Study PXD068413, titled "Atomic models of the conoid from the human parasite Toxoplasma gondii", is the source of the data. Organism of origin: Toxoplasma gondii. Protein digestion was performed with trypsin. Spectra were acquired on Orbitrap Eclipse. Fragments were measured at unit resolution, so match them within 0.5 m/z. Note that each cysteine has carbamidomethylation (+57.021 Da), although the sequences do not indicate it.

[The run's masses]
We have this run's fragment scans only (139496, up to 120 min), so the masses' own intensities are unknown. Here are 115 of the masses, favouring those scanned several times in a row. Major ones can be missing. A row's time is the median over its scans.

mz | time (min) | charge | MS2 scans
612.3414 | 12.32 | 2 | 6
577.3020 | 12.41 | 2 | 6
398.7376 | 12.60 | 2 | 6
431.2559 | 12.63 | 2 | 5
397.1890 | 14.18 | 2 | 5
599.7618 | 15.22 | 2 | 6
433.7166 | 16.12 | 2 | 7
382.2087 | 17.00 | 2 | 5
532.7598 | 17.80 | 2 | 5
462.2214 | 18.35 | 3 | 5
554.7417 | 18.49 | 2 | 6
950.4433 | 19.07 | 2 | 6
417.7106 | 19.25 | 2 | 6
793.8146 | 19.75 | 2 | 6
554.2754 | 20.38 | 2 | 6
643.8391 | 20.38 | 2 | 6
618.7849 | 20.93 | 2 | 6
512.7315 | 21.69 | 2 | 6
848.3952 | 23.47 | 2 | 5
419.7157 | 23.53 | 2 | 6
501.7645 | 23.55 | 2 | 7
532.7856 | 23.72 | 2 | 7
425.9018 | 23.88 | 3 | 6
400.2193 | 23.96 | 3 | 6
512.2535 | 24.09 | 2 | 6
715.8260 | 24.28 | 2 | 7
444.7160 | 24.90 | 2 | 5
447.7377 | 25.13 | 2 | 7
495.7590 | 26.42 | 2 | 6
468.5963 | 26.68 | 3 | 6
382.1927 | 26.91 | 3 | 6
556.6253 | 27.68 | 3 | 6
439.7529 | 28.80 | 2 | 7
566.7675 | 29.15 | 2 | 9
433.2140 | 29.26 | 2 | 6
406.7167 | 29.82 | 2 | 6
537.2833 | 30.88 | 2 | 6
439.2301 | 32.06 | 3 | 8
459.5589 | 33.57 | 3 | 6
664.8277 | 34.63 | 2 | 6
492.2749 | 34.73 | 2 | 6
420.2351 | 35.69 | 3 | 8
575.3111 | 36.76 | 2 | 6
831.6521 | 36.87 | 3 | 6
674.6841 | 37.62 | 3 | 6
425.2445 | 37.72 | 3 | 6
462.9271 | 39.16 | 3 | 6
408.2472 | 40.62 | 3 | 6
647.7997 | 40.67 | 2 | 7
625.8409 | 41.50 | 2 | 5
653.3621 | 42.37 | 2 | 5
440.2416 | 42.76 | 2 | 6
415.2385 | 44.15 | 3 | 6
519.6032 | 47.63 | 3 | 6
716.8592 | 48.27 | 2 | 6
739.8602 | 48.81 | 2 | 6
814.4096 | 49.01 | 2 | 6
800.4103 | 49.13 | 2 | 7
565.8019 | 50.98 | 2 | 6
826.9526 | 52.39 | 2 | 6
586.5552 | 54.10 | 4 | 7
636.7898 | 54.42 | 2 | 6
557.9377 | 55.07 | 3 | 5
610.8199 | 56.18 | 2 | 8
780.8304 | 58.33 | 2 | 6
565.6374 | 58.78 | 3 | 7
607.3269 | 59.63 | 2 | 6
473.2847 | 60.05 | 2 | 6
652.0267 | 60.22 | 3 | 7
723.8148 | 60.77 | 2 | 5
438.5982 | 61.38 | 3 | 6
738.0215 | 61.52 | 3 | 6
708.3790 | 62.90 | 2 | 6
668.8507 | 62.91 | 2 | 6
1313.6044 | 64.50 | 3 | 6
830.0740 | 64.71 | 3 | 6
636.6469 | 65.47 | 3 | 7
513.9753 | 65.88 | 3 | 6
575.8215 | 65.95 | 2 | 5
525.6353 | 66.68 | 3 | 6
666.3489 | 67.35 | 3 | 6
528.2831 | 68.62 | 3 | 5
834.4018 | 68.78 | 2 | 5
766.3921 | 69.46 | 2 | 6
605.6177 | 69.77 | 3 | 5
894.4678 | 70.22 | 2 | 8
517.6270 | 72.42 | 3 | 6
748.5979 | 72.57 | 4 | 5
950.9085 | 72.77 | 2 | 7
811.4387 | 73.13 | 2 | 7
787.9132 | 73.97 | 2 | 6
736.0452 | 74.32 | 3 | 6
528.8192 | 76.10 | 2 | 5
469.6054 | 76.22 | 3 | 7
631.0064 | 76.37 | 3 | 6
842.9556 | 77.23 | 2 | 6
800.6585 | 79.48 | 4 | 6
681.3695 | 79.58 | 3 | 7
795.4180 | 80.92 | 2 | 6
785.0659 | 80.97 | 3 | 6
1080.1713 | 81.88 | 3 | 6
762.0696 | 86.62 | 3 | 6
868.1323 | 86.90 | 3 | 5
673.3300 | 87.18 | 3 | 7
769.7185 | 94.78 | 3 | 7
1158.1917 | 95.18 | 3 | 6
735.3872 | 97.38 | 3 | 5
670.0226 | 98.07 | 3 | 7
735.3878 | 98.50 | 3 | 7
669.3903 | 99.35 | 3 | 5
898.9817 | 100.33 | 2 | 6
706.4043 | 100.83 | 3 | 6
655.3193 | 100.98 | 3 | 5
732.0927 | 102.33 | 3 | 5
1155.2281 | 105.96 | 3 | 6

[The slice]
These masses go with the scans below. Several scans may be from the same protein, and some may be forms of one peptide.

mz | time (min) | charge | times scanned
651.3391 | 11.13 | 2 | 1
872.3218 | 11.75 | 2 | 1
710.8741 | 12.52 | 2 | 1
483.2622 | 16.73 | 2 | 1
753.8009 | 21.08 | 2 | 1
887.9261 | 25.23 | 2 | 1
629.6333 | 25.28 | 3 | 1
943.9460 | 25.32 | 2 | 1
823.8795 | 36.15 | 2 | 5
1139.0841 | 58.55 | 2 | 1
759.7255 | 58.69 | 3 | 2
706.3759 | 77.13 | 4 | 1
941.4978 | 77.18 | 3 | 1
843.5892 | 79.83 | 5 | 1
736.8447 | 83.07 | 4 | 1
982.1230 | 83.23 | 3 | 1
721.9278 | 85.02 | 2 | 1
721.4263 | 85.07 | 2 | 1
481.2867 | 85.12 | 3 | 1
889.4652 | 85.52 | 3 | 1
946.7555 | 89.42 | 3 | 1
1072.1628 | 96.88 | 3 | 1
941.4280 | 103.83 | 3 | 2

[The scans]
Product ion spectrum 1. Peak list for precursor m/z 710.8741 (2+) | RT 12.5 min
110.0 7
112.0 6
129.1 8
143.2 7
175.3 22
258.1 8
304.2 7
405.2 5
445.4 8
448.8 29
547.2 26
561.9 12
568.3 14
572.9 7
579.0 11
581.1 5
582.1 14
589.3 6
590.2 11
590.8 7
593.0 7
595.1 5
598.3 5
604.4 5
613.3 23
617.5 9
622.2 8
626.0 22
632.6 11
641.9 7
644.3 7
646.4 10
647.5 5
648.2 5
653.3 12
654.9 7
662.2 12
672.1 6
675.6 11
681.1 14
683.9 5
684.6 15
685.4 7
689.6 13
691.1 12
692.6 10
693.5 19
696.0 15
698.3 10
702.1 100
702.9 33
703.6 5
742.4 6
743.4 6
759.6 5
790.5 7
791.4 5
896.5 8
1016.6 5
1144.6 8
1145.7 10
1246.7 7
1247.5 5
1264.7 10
Peak assignments:
mz,ion
175.3,y1
445.4,y4
759.6,y8
896.5,y9
448.8,y9^2
561.9,y11^2
590.2,y12^2
626.0,y13^2
675.6,y14^2
662.2,b7
1246.7,b14
598.3,y6-17
742.4,y8-17
644.3,b7-18
143.2,a2
702.1,prec-18^2
110.0,immonium H
Proposed peptide: AVAGPEHGSVAGGRR, confident, 99%
Source protein: NLI interacting factor family phosphatase (TGRH88_036460, A0A7J6K769)

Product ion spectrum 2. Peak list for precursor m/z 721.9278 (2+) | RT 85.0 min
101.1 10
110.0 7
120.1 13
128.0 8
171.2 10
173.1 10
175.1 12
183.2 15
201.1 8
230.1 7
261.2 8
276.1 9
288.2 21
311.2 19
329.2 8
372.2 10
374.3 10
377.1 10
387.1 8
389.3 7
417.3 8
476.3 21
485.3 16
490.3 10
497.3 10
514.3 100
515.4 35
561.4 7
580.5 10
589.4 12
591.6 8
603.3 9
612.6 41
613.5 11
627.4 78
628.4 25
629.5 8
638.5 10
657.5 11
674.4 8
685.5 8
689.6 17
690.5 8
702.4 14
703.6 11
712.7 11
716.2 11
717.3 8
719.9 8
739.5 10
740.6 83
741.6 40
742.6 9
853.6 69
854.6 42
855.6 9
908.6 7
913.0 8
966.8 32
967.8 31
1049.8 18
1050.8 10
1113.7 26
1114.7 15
Peak assignments:
mz,ion
175.1,y1
288.2,y2
417.3,y3
514.3,y4
627.4,y5
740.6,y6
853.6,y7
966.8,y8
1113.7,y9
201.1,b2
329.2,b3
476.3,b4
589.4,b5
702.4,b6
497.3,y4-17
612.6,y10-18^2
183.2,b2-18
311.2,b3-18
685.5,b6-17
173.1,a2
561.4,a5
674.4,a6
712.7,prec-18^2
515.4,y4 13C
628.4,y5 13C
741.6,y6 13C
854.6,y7 13C
1114.7,y9 13C
Proposed peptide: VTQM[+15.9949]LLLLPELR selected as M+1, confident, 99%
Source protein: NLI interacting factor family phosphatase (TGRH88_036460, A0A7J6K769)

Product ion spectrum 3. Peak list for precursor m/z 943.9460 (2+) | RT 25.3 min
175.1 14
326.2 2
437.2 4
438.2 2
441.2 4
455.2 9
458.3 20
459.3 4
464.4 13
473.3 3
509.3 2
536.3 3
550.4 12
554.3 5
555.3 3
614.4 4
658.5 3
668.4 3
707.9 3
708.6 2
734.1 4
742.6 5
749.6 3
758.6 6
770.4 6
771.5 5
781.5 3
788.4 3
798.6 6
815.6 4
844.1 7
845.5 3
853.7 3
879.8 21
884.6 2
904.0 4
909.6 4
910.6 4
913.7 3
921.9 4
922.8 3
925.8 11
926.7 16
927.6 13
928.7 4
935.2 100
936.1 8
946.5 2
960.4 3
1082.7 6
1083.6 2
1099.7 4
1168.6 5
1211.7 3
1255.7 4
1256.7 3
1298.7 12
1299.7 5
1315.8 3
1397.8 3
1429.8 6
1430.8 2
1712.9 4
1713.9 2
Peak assignments:
mz,ion
175.1,y1
458.3,y4
614.4,y5
798.6,y7
927.6,y8
1099.7,y10
550.4,y10^2
1315.8,y12
658.5,y12^2
707.9,y13^2
758.6,y14^2
815.6,y15^2
844.1,y16^2
879.8,y17^2
473.3,b5
788.4,b8
845.5,b9
960.4,b10
1429.8,b14
1712.9,b17
441.2,y4-17
668.4,y6-17
781.5,y7-17
909.6,y8-18
910.6,y8-17
1082.7,y10-17
1211.7,y11-17
1298.7,y12-17
1397.8,y13-17
455.2,b5-18
554.3,b6-18
770.4,b8-18
1255.7,b13-18
935.2,prec-18^2
459.3,y4 13C
928.7,y8 13C
1083.6,y10-17 13C
1299.7,y12-17 13C
1430.8,b14 13C
1713.9,b17 13C
Proposed peptide: EAGNTVSEGDELARPGER, confident, 99%
Source protein: NLI interacting factor family phosphatase (TGRH88_036460, A0A7J6K769)

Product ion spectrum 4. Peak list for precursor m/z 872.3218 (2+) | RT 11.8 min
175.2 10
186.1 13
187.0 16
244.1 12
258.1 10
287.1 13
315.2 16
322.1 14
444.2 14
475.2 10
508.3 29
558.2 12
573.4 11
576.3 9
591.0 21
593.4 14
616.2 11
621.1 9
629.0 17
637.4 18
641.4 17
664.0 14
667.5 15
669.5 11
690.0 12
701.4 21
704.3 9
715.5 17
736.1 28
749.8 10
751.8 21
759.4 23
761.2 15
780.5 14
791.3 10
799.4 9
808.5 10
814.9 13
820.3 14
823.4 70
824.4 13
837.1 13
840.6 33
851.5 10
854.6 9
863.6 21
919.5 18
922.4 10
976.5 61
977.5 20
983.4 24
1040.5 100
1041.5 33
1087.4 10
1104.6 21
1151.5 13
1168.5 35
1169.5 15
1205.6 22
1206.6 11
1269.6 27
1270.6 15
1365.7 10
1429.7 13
Peak assignments:
mz,ion
175.2,y1
322.1,y2
508.3,y4
637.4,y5
823.4,y7
983.4,y8
1040.5,y9
1168.5,y10
1269.6,y11
1429.7,y12
715.5,y12^2
808.5,y14^2
837.1,y15^2
186.1,b3
315.2,b4
475.2,b5
576.3,b6
704.3,b7
761.2,b8
1151.5,y10-17
558.2,b6-18
287.1,a4
863.6,prec-18^2
824.4,y7 13C
1041.5,y9 13C
1169.5,y10 13C
1270.6,y11 13C
Proposed peptide: AGGECTQGCGEEGEM[+15.9949]R, confident, 99%
Source protein: NLI interacting factor family phosphatase (TGRH88_036460, A0A7J6K769)

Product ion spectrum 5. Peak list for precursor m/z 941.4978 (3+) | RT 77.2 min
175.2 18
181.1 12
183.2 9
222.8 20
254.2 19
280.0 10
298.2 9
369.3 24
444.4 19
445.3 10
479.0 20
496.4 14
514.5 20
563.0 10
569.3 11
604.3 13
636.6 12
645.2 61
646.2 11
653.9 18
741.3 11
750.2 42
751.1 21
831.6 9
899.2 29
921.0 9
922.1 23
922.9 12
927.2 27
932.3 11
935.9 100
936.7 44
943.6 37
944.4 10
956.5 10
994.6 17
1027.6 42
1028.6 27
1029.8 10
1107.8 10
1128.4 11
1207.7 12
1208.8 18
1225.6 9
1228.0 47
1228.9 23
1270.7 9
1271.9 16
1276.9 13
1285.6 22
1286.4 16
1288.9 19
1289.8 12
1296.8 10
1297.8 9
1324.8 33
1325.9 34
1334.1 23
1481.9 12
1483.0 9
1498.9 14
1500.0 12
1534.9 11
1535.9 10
Peak assignments:
mz,ion
175.2,y1
444.4,y3
222.8,y3^2
496.4,y8^2
1288.9,y11
645.2,y11^2
1498.9,y13
750.2,y13^2
1228.0,y24^2
1285.6,y25^2
1334.1,y26^2
254.2,b2
369.3,b3
569.3,b5
956.5,b10
479.0,b10^2
1027.6,b11
514.5,b11^2
563.0,b12^2
1225.6,b13
1534.9,b16
1270.7,y11-18
604.3,b13-18^2
653.9,b14-18^2
1324.8,b26^2 or b14
935.9,prec-18^3
1028.6,b11 13C
1289.8,y11 13C
1500.0,y13 13C
1535.9,b16 13C
Proposed peptide: RPDAETTGAGAPTVPLPLSPTSFDLRR, confident, 99%
Source protein: NLI interacting factor family phosphatase (TGRH88_036460, A0A7J6K769)

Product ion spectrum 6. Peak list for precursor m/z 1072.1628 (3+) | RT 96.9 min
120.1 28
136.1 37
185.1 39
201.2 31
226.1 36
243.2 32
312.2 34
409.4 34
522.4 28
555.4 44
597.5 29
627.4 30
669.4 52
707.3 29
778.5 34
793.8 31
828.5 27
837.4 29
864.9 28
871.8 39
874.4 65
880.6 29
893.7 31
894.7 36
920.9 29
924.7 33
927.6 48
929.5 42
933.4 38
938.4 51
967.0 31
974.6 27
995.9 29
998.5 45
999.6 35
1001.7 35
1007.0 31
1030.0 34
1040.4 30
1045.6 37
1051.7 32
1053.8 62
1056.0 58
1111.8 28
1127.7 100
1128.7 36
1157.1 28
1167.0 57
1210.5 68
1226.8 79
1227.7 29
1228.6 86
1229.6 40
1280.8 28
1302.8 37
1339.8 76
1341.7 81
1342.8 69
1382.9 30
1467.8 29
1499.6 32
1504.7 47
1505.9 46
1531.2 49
Peak assignments:
mz,ion
409.4,y3
522.4,y4
669.4,y5
927.6,y7
1127.7,y9
1226.8,y10
1339.8,y11
1467.8,y12
185.1,b2
998.5,b9
1228.6,b11
1341.7,b12
1504.7,b13
938.4,b16^2
864.9,b15-18^2
120.1,immonium F
136.1,immonium Y
999.6,b9 13C
1128.7,y9 13C
1227.7,y10 13C
1229.6,b11 13C
1342.8,b12 13C
1505.9,b13 13C
Proposed peptide: ALTESDHDEDDLYNQQLVEAEEFLYVK selected as M+1, tentative, 55% or ALTESDHDEDDLYN[+0.9840]QQLVEAEEFLYVK, doubtful, 20% or ALTESDHDEDDLYNQ[+0.9840]QLVEAEEFLYVK, doubtful, 10%
Source protein: NLI interacting factor family phosphatase (TGRH88_036460, A0A7J6K769)

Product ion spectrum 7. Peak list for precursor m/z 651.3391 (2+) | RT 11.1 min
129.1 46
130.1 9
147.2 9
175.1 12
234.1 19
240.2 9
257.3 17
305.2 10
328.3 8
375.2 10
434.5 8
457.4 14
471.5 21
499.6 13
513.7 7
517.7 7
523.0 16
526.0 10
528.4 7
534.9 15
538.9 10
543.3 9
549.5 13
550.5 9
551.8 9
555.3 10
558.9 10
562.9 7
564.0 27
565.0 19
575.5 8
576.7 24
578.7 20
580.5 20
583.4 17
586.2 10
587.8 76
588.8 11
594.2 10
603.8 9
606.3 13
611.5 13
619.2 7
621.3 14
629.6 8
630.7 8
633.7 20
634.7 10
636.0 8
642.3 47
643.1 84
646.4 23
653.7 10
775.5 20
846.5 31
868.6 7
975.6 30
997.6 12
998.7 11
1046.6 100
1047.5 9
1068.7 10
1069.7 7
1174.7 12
Peak assignments:
mz,ion
147.2,y1
234.1,y2
305.2,y3
523.0,y9^2
587.8,y10^2
543.3,b4
868.6,b7
997.6,b8
1068.7,b9
129.1,y1-18
513.7,y9-18^2
240.2,b2-18
642.3,prec-18^2
643.1,prec-17^2
1069.7,b9 13C
Proposed peptide: KEEREPVEASK, confident, 99%
Source protein: NLI interacting factor family phosphatase (TGRH88_036460, A0A7J6K769)

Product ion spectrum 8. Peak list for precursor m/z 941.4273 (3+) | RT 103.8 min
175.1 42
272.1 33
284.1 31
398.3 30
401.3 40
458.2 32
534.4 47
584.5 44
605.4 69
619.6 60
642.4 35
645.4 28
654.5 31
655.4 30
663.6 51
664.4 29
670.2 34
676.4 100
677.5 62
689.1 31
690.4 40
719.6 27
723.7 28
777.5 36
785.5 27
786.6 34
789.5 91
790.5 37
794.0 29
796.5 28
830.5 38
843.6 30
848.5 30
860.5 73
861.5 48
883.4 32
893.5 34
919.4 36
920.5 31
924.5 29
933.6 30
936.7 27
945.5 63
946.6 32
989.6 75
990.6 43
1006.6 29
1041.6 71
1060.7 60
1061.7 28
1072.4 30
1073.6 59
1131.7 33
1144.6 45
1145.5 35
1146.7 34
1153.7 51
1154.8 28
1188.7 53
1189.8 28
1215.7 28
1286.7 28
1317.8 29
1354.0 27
Peak assignments:
mz,ion
175.1,y1
534.4,y4
605.4,y5
676.4,y6
789.5,y7
860.5,y8
989.6,y9
1060.7,y10
1131.7,y11
1188.7,y12
1317.8,y13
723.7,y14^2
690.4,b7
777.5,b8
848.5,b9
919.4,b10
689.1,b14^2
843.6,y8-17
830.5,b9-18
790.5,y7 13C
861.5,y8 13C
990.6,y9 13C
1061.7,y10 13C
1189.8,y12 13C
Proposed peptide: ESAEAMASAAQSELEEGAAEAIAAETER, confident, 99%
Source protein: NLI interacting factor family phosphatase (TGRH88_036460, A0A7J6K769)

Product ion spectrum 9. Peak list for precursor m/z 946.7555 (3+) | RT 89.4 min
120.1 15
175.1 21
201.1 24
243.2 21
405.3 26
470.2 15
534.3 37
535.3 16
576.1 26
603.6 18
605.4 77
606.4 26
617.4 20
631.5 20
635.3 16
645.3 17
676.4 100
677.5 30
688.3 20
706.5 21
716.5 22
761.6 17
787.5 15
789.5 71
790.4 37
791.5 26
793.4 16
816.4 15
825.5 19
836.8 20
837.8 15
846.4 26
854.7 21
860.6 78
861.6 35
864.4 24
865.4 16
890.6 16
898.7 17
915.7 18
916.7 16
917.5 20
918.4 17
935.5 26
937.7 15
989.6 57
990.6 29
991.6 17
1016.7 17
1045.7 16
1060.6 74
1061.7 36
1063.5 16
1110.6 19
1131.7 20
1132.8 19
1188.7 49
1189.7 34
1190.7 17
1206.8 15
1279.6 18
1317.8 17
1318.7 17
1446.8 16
Compared with scan 8, the neutral mass is about 15.98 Da heavier. Recurring here: that scan's y6, y7, y8, y9, y10, y11, y12 and y13. Moved by the same mass: scan 8's b7 to 706.5, b8 to 793.4, b9 to 864.4, b10 to 935.5.
Peak assignments:
mz,ion
175.1,y1
405.3,y3
534.3,y4
605.4,y5
676.4,y6
789.5,y7
860.6,y8
989.6,y9
1060.6,y10
1131.7,y11
1188.7,y12
1317.8,y13
1446.8,y14
635.3,b6
706.5,b7
793.4,b8
864.4,b9
935.5,b10
1063.5,b11
1279.6,b13
761.6,b15^2
854.7,b17^2
470.2,b5-18
617.4,b6-18
688.3,b7-18
846.4,b9-18
917.5,b10-18
1016.7,b21-18^2
535.3,y4 13C
606.4,y5 13C
677.5,y6 13C
790.4,y7 13C
861.6,y8 13C
865.4,b9 13C
990.6,y9 13C
1061.7,y10 13C
1189.7,y12 13C
1318.7,y13 13C
Proposed peptide: ESAEAM[+15.9949]ASAAQSELEEGAAEAIAAETER, confident, 99%
Source protein: NLI interacting factor family phosphatase (TGRH88_036460, A0A7J6K769)

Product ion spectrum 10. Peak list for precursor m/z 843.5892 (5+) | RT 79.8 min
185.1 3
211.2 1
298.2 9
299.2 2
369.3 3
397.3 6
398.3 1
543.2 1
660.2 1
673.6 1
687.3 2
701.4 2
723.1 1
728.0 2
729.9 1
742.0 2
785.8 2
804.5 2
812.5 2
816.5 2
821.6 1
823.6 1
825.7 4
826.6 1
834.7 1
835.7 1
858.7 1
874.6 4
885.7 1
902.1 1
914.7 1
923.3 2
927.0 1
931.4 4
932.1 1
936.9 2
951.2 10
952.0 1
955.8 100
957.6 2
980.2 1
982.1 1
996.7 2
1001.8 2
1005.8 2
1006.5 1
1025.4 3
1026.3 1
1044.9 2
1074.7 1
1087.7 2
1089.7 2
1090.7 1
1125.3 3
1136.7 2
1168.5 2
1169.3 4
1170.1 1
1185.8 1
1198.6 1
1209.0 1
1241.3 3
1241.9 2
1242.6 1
Peak assignments:
mz,ion
923.3,y18^2
1025.4,y20^2
1125.3,y22^2
185.1,b2
298.2,b3
397.3,b4
369.3,a4
398.3,b4 13C
Proposed peptide: SPLVPPAFFEDAHADFHSAEGFEAAERGDQTAEGSPEAAR, fairly confident, 90%
Source protein: NLI interacting factor family phosphatase (TGRH88_036460, A0A7J6K769)

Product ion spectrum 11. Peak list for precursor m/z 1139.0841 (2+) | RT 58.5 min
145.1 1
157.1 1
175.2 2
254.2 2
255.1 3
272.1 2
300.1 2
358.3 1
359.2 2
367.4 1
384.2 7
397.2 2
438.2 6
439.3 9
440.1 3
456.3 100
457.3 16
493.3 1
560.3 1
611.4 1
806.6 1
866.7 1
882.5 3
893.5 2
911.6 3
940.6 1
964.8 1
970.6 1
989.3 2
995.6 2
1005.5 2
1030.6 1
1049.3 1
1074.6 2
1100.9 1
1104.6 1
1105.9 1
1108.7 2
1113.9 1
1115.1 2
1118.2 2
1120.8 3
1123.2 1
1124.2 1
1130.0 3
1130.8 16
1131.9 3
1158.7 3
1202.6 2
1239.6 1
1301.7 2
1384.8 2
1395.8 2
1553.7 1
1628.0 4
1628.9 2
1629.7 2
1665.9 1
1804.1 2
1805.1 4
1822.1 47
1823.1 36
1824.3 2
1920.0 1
Peak assignments:
mz,ion
175.2,y1
882.5,y10
995.6,y11
1158.7,y12
1628.0,y17
1822.1,y19
911.6,y19^2
456.3,b4
1395.8,b13
255.1,y2-17
397.2,y4-17
1804.1,y19-18
1805.1,y19-17
438.2,b4-18
439.3,b4-17
1130.0,prec-18^2
440.1,b4-17 13C
457.3,b4 13C
1628.9,y17 13C
1823.1,y19 13C
Proposed peptide: RPSDPPGVSPEYLPGVSAGAAPR, fairly confident, 90%
Source protein: NLI interacting factor family phosphatase (TGRH88_036460, A0A7J6K769)

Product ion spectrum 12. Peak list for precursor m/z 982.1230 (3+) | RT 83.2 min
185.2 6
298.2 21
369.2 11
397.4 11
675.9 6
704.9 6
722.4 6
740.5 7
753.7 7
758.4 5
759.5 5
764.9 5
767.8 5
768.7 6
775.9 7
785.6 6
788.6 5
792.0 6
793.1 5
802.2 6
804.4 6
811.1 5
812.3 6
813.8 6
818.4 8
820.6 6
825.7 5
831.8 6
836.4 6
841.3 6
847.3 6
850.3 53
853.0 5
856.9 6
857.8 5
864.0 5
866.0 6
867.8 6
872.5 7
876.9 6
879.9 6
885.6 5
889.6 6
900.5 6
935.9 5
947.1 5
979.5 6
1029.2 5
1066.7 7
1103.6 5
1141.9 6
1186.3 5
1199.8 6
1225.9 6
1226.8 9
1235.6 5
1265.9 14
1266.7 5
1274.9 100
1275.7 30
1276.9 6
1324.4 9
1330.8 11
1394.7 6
Relative to scan 10, the neutral mass is about 1269.56 Da lighter. Shared peaks include scan 10's b2, b3 and b4.
Peak assignments:
mz,ion
722.4,y6
979.5,y9
1066.7,y10
1274.9,y23^2
850.3,y23^3
1324.4,y24^2
185.2,b2
298.2,b3
397.4,b4
704.9,b13^2
740.5,b14^2
1265.9,y23-18^2
369.2,a4
Proposed peptide: SPLVPPAFFEDAHADFHSAEGFEAAER, fairly confident, 90%
Source protein: NLI interacting factor family phosphatase (TGRH88_036460, A0A7J6K769)

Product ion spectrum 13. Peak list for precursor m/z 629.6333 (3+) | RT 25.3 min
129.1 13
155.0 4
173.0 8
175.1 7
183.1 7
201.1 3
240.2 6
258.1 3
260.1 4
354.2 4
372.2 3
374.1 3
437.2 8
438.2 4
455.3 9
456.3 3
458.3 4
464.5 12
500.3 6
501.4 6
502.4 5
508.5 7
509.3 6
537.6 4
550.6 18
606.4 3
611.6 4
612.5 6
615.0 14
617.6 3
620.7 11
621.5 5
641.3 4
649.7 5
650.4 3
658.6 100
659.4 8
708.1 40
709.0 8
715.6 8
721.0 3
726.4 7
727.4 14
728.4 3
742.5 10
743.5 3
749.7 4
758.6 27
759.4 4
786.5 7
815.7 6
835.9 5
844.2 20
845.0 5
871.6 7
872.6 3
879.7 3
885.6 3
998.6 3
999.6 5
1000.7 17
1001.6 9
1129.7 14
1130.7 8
Same neutral mass as scan 3, in a different charge state and at about the same time. Recurring here: that scan's y1, y4, y10^2, y12^2, y13^2, y14^2 and y16^2.
Peak assignments:
mz,ion
175.1,y1
458.3,y4
464.5,y8^2
550.6,y10^2
615.0,y11^2
658.6,y12^2
708.1,y13^2
758.6,y14^2
844.2,y16^2
201.1,b2
258.1,b3
372.2,b4
715.6,b14^2
183.1,b2-18
240.2,b3-18
354.2,b4-18
641.3,b7-18
173.0,a2
455.3,b5-18 or y8-18^2
Proposed peptide: EAGNTVSEGDELARPGER, confident, 99%
Source protein: NLI interacting factor family phosphatase (TGRH88_036460, A0A7J6K769)

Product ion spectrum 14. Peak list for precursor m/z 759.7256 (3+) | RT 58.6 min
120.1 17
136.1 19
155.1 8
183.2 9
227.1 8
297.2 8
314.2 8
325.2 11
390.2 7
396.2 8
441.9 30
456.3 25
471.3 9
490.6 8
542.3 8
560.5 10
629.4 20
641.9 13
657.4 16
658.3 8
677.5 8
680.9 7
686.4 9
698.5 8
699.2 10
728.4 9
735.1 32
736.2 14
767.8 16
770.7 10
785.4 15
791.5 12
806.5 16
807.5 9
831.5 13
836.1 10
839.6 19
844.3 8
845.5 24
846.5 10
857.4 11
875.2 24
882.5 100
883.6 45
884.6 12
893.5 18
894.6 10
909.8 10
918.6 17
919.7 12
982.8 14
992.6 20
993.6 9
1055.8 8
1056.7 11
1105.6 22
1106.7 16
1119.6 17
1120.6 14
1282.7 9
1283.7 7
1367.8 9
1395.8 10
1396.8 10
The same neutral mass as scan 11, at another charge and at about the same time. Recurring here: scan 11's b4, b13 and y10.
Peak assignments:
mz,ion
471.3,y5
542.3,y6
629.4,y7
728.4,y8
785.4,y9
882.5,y10
441.9,y10^2
456.3,b4
806.5,b8
893.5,b9
1119.6,b11
560.5,b11^2
1282.7,b12
641.9,b12^2
1395.8,b13
698.5,b13^2
396.2,y4-18
136.1,immonium Y
807.5,b8 13C
883.6,y10 13C
894.6,b9 13C
1120.6,b11 13C
1283.7,b12 13C
1396.8,b13 13C
Proposed peptide: RPSDPPGVSPEYLPGVSAGAAPR, confident, 99%
Source protein: NLI interacting factor family phosphatase (TGRH88_036460, A0A7J6K769)

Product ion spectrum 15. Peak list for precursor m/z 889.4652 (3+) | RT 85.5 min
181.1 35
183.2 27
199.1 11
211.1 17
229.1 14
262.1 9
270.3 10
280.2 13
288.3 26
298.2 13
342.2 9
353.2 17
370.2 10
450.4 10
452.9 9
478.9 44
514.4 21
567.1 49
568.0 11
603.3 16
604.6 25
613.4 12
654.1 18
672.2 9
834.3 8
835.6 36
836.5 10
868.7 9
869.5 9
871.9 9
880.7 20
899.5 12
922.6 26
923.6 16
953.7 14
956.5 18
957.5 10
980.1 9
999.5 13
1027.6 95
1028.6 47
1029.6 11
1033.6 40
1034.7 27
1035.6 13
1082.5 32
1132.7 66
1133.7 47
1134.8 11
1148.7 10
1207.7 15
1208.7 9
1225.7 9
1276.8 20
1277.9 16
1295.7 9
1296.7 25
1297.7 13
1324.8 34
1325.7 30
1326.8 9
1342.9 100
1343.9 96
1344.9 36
Against scan 5, this peptide measures about 156.10 Da lighter. The peaks in common include scan 5's b10, b10^2, b11, b11^2 and b13. Moved by the same mass, divided by the ion's charge: scan 5's y3 to 288.3 (y2 here), y11 to 1132.7 (y10 here), y11^2 to 567.1 (y10^2 here), y13 to 1342.9 (y12 here), y13^2 to 672.2 (y12^2 here).
Peak assignments:
mz,ion
288.3,y2
835.6,y7
922.6,y8
1035.6,y9
1132.7,y10
567.1,y10^2
1342.9,y12
672.2,y12^2
899.5,b9
450.4,b9^2
956.5,b10
478.9,b10^2
1027.6,b11
514.4,b11^2
1225.7,b13
613.4,b13^2
1324.8,b14
270.3,y2-18
604.6,b13-18^2
654.1,b14-18^2
836.5,y7 13C
923.6,y8 13C
957.5,b10 13C
1028.6,b11 13C
1133.7,y10 13C
1325.7,b14 13C
1343.9,y12 13C
Proposed peptide: RPDAETTGAGAPTVPLPLSPTSFDLR, fairly confident, 90%
Source protein: NLI interacting factor family phosphatase (TGRH88_036460, A0A7J6K769)

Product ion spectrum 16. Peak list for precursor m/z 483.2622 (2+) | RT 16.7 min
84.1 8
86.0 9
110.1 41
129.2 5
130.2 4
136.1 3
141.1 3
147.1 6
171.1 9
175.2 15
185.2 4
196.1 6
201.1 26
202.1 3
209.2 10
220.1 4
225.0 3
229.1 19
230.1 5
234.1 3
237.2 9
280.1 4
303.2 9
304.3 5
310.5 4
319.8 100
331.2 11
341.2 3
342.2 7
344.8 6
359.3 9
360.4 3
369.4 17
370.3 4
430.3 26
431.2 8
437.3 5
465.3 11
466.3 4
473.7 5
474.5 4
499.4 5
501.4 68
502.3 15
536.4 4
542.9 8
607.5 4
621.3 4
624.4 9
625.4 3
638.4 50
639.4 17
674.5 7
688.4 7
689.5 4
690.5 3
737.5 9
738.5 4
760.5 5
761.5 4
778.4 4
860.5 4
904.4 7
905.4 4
Peak assignments:
mz,ion
175.2,y1
359.3,y3
430.3,y4
501.4,y5
638.4,y6
319.8,y6^2
737.5,y7
369.4,y7^2
229.1,b2
465.3,b4
536.4,b5
607.5,b6
341.2,y3-18
342.2,y3-17
621.3,y6-17
201.1,a2
437.3,a4
86.0,immonium L/I
110.1,immonium H
431.2,y4 13C
466.3,b4 13C
502.3,y5 13C
639.4,y6 13C
738.5,y7 13C
Proposed peptide: DLVHAAPSR, confident, 99%
Source protein: NLI interacting factor family phosphatase (TGRH88_036460, A0A7J6K769)

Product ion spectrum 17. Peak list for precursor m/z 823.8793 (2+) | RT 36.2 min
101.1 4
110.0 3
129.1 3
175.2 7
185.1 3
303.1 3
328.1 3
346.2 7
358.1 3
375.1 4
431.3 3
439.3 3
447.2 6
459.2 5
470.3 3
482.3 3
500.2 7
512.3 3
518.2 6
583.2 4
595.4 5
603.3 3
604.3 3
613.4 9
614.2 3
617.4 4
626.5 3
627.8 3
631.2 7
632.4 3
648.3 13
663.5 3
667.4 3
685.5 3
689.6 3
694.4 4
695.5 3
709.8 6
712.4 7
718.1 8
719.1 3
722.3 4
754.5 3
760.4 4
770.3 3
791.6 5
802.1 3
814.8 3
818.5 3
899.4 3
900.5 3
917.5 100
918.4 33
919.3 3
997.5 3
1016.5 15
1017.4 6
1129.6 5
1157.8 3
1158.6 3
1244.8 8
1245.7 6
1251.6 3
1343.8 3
Peak assignments:
mz,ion
175.2,y1
648.3,y6
917.5,y9
459.2,y9^2
1016.5,y10
1129.6,y11
518.2,b5
358.1,y3-17
899.4,y9-18
500.2,b5-18
613.4,b6-18
712.4,b7-18
603.3,a6
614.2,b6-18 13C
918.4,y9 13C
1017.4,y10 13C
Proposed peptide: ATTEDLVPGDSGEAER, confident, 99%
Source protein: NLI interacting factor family phosphatase (TGRH88_036460, A0A7J6K769)

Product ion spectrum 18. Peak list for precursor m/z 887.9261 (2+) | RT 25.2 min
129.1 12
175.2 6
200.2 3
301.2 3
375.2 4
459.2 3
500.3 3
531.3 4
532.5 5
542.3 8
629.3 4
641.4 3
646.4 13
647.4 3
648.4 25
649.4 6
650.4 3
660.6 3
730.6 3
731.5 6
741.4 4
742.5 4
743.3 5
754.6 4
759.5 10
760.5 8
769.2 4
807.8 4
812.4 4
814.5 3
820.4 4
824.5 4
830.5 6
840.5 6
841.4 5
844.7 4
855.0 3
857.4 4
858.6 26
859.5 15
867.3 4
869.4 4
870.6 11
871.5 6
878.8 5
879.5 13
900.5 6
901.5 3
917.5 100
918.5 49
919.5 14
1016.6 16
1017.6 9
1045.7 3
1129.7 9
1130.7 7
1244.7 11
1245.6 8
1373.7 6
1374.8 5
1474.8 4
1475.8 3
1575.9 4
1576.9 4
Against scan 17, the neutral mass is about 128.09 Da heavier. The peaks in common include that scan's y1, y6, y9, y9^2, y10 and y11. Shifted by that mass: that scan's b5 to 646.4 (b6 here).
Peak assignments:
mz,ion
175.2,y1
375.2,y3
648.4,y6
820.4,y8
917.5,y9
459.2,y9^2
1016.6,y10
1129.7,y11
1244.7,y12
1373.7,y13
1474.8,y14
1575.9,y15
200.2,b2
301.2,b3
531.3,b5
646.4,b6
759.5,b7
858.6,b8
900.5,y9-17
629.3,b6-17
741.4,b7-18
840.5,b8-18
731.5,a7
830.5,a8
647.4,b6 13C
649.4,y6 13C
859.5,b8 13C
901.5,y9-17 13C
918.5,y9 13C
1017.6,y10 13C
1130.7,y11 13C
1245.6,y12 13C
1374.8,y13 13C
1475.8,y14 13C
1576.9,y15 13C
Proposed peptide: KATTEDLVPGDSGEAER, confident, 99%
Source protein: NLI interacting factor family phosphatase (TGRH88_036460, A0A7J6K769)

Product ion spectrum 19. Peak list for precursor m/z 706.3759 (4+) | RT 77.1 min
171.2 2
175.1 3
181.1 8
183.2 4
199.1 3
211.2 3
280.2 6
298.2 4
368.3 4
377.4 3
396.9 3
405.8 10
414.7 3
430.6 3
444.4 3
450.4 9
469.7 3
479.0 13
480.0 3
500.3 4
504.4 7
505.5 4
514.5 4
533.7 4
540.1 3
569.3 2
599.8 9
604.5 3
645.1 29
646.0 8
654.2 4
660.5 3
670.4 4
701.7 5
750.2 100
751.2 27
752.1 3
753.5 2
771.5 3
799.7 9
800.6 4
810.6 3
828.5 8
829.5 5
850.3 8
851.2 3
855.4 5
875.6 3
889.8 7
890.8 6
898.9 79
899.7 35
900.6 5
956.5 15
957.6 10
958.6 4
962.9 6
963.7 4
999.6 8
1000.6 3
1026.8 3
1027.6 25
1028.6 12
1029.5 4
The same neutral mass as scan 5, at another charge and at about the same time. Shared peaks include scan 5's b5, b10, b10^2, b11, y1, y3, y11^2 and y13^2.
Peak assignments:
mz,ion
175.1,y1
444.4,y3
645.1,y11^2
750.2,y13^2
799.7,y14^2
898.9,y16^2
599.8,y16^3
1026.8,y20^2
569.3,b5
670.4,b6
771.5,b7
828.5,b8
450.4,b9^2
956.5,b10
479.0,b10^2
1027.6,b11
753.5,b7-18
405.8,b8-18^2
829.5,b8 13C
957.6,b10 13C
1028.6,b11 13C
Proposed peptide: RPDAETTGAGAPTVPLPLSPTSFDLRR, confident, 99%
Source protein: NLI interacting factor family phosphatase (TGRH88_036460, A0A7J6K769)

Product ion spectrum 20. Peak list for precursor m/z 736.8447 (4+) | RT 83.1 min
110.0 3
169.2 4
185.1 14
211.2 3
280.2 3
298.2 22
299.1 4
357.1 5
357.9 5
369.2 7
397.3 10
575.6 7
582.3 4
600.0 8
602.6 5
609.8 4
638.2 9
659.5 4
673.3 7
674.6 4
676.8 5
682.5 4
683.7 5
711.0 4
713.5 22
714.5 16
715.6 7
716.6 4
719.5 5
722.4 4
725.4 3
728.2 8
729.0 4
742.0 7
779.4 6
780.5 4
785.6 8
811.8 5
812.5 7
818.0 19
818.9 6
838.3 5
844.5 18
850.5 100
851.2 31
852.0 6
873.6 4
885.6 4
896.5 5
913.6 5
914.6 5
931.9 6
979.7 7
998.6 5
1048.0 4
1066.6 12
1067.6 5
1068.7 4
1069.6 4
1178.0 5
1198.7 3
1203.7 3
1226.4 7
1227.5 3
The same neutral mass as scan 12, in a different charge state and at about the same time. Recurring here: scan 12's b2, b3, b4, y6, y10 and y23^3.
Peak assignments:
mz,ion
722.4,y6
779.4,y7
1066.6,y10
1203.7,y11
818.0,y22^3
850.5,y23^3
185.1,b2
298.2,b3
397.3,b4
280.2,b3-18
844.5,y23-17^3 or y23-18^3
Proposed peptide: SPLVPPAFFEDAHADFHSAEGFEAAER, confident, 99%
Source protein: NLI interacting factor family phosphatase (TGRH88_036460, A0A7J6K769)

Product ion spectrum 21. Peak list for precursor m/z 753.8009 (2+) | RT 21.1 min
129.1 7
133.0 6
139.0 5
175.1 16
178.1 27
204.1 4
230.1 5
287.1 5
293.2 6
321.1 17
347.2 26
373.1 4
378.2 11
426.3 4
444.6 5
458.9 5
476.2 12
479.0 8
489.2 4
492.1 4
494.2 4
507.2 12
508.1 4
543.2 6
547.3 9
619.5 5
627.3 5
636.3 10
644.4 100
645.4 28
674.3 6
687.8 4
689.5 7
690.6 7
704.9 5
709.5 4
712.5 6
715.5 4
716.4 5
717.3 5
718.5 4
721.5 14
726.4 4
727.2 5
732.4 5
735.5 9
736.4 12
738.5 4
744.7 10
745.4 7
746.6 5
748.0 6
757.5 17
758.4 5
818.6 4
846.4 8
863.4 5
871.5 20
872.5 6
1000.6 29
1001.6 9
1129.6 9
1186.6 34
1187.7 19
Peak assignments:
mz,ion
175.1,y1
347.2,y3
476.2,y4
547.3,y5
644.4,y6
757.5,y7
871.5,y8
1000.6,y9
1129.6,y10
1186.6,y11
321.1,b2
378.2,b3
507.2,b4
636.3,b5
863.4,b7
627.3,y6-17
489.2,b4-18
732.4,b6-18
846.4,b7-17
293.2,a2
744.7,prec-18^2
508.1,b4 13C
645.4,y6 13C
758.4,y7 13C
872.5,y8 13C
1001.6,y9 13C
1187.7,y11 13C
Proposed peptide: CCGEENLPAEGDR, confident, 99%
Source protein: NLI interacting factor family phosphatase (TGRH88_036460, A0A7J6K769)

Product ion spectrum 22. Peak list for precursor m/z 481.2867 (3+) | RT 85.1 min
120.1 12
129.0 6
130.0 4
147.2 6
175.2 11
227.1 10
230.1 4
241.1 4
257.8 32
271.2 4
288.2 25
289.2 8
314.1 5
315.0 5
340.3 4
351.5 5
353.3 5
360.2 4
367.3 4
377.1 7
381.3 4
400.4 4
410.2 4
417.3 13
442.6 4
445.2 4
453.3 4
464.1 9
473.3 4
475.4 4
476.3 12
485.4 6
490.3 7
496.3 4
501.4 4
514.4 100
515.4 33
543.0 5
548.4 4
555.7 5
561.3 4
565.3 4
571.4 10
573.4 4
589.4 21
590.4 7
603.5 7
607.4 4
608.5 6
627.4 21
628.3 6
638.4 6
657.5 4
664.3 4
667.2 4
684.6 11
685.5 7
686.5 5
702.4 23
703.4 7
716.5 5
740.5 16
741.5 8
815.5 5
Peak assignments:
mz,ion
175.2,y1
288.2,y2
417.3,y3
514.4,y4
257.8,y4^2
627.4,y5
740.5,y6
476.3,b4
589.4,b5
702.4,b6
815.5,b7
271.2,y2-17
496.3,y4-18
515.4,y4 13C
590.4,b5 13C
628.3,y5 13C
703.4,b6 13C
741.5,y6 13C
Proposed peptide: VTQM[+15.9949]LLLLPELR, confident, 99%
Source protein: NLI interacting factor family phosphatase (TGRH88_036460, A0A7J6K769)

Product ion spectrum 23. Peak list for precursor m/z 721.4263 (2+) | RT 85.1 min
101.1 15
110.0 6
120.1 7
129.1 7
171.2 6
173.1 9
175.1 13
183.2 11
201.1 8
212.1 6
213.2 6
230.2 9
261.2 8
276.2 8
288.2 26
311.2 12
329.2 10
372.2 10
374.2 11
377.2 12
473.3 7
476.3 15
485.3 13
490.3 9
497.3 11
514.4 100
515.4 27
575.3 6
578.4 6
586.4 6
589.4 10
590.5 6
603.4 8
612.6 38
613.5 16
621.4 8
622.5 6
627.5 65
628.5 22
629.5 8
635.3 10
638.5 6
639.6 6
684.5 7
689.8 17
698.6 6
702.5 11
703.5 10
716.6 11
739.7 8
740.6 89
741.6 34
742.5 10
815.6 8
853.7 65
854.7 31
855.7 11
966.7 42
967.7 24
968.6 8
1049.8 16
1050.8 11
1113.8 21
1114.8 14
The same neutral mass as scan 22, in a different charge state and at about the same time. The peaks in common include scan 22's b5, b6, b7, y1, y2, y4, y5 and y6.
Peak assignments:
mz,ion
175.1,y1
288.2,y2
514.4,y4
627.5,y5
740.6,y6
853.7,y7
966.7,y8
1113.8,y9
621.4,y10^2
201.1,b2
329.2,b3
476.3,b4
589.4,b5
702.5,b6
815.6,b7
497.3,y4-17
612.6,y10-18^2
183.2,b2-18
311.2,b3-18
684.5,b6-18
173.1,a2
515.4,y4 13C
628.5,y5 13C
741.6,y6 13C
854.7,y7 13C
967.7,y8 13C
1114.8,y9 13C
Proposed peptide: VTQM[+15.9949]LLLLPELR, confident, 99%
Source protein: NLI interacting factor family phosphatase (TGRH88_036460, A0A7J6K769)

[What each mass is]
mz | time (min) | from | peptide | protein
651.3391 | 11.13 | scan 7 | KEEREPVEASK | NLI interacting factor family phosphatase (A0A7J6K769)
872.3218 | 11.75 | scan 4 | AGGECTQGCGEEGEM[+15.9949]R | NLI interacting factor family phosphatase (A0A7J6K769)
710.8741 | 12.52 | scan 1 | AVAGPEHGSVAGGRR | NLI interacting factor family phosphatase (A0A7J6K769)
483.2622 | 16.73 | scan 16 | DLVHAAPSR | NLI interacting factor family phosphatase (A0A7J6K769)
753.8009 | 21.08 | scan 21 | CCGEENLPAEGDR | NLI interacting factor family phosphatase (A0A7J6K769)
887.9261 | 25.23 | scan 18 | KATTEDLVPGDSGEAER | NLI interacting factor family phosphatase (A0A7J6K769)
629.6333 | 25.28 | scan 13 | EAGNTVSEGDELARPGER | NLI interacting factor family phosphatase (A0A7J6K769)
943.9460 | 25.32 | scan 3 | EAGNTVSEGDELARPGER | NLI interacting factor family phosphatase (A0A7J6K769)
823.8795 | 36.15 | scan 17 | ATTEDLVPGDSGEAER | NLI interacting factor family phosphatase (A0A7J6K769)
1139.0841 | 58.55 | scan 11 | RPSDPPGVSPEYLPGVSAGAAPR | NLI interacting factor family phosphatase (A0A7J6K769)
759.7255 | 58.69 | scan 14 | RPSDPPGVSPEYLPGVSAGAAPR | NLI interacting factor family phosphatase (A0A7J6K769)
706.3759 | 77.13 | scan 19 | RPDAETTGAGAPTVPLPLSPTSFDLRR | NLI interacting factor family phosphatase (A0A7J6K769)
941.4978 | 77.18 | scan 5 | RPDAETTGAGAPTVPLPLSPTSFDLRR | NLI interacting factor family phosphatase (A0A7J6K769)
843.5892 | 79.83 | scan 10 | SPLVPPAFFEDAHADFHSAEGFEAAERGDQTAEGSPEAAR | NLI interacting factor family phosphatase (A0A7J6K769)
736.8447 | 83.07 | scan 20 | SPLVPPAFFEDAHADFHSAEGFEAAER | NLI interacting factor family phosphatase (A0A7J6K769)
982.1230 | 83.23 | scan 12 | SPLVPPAFFEDAHADFHSAEGFEAAER | NLI interacting factor family phosphatase (A0A7J6K769)
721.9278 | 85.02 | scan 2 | VTQM[+15.9949]LLLLPELR selected as M+1 | NLI interacting factor family phosphatase (A0A7J6K769)
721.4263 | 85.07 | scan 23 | VTQM[+15.9949]LLLLPELR | NLI interacting factor family phosphatase (A0A7J6K769)
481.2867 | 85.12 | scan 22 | VTQM[+15.9949]LLLLPELR | NLI interacting factor family phosphatase (A0A7J6K769)
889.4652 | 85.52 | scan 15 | RPDAETTGAGAPTVPLPLSPTSFDLR | NLI interacting factor family phosphatase (A0A7J6K769)
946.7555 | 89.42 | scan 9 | ESAEAM[+15.9949]ASAAQSELEEGAAEAIAAETER | NLI interacting factor family phosphatase (A0A7J6K769)
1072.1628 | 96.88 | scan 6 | ALTESDHDEDDLYNQQLVEAEEFLYVK selected as M+1 (modification uncertain) | NLI interacting factor family phosphatase (A0A7J6K769)
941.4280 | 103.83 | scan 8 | ESAEAMASAAQSELEEGAAEAIAAETER | NLI interacting factor family phosphatase (A0A7J6K769)

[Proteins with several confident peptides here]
- Scans 1, 2, 3, 4, 5, 6, 7, 8, 9, 10, 11, 12, 13, 14, 15, 16, 17, 18, 19, 20, 21, 22 and 23: 16 peptides of NLI interacting factor family phosphatase (TGRH88_036460, A0A7J6K769). These scans cover residues 151-173, 245-284, 302-312, 329-345, 367-384, 396-458, 525-536, 558-585, 788-800 and 805-835 of its 2253 residues.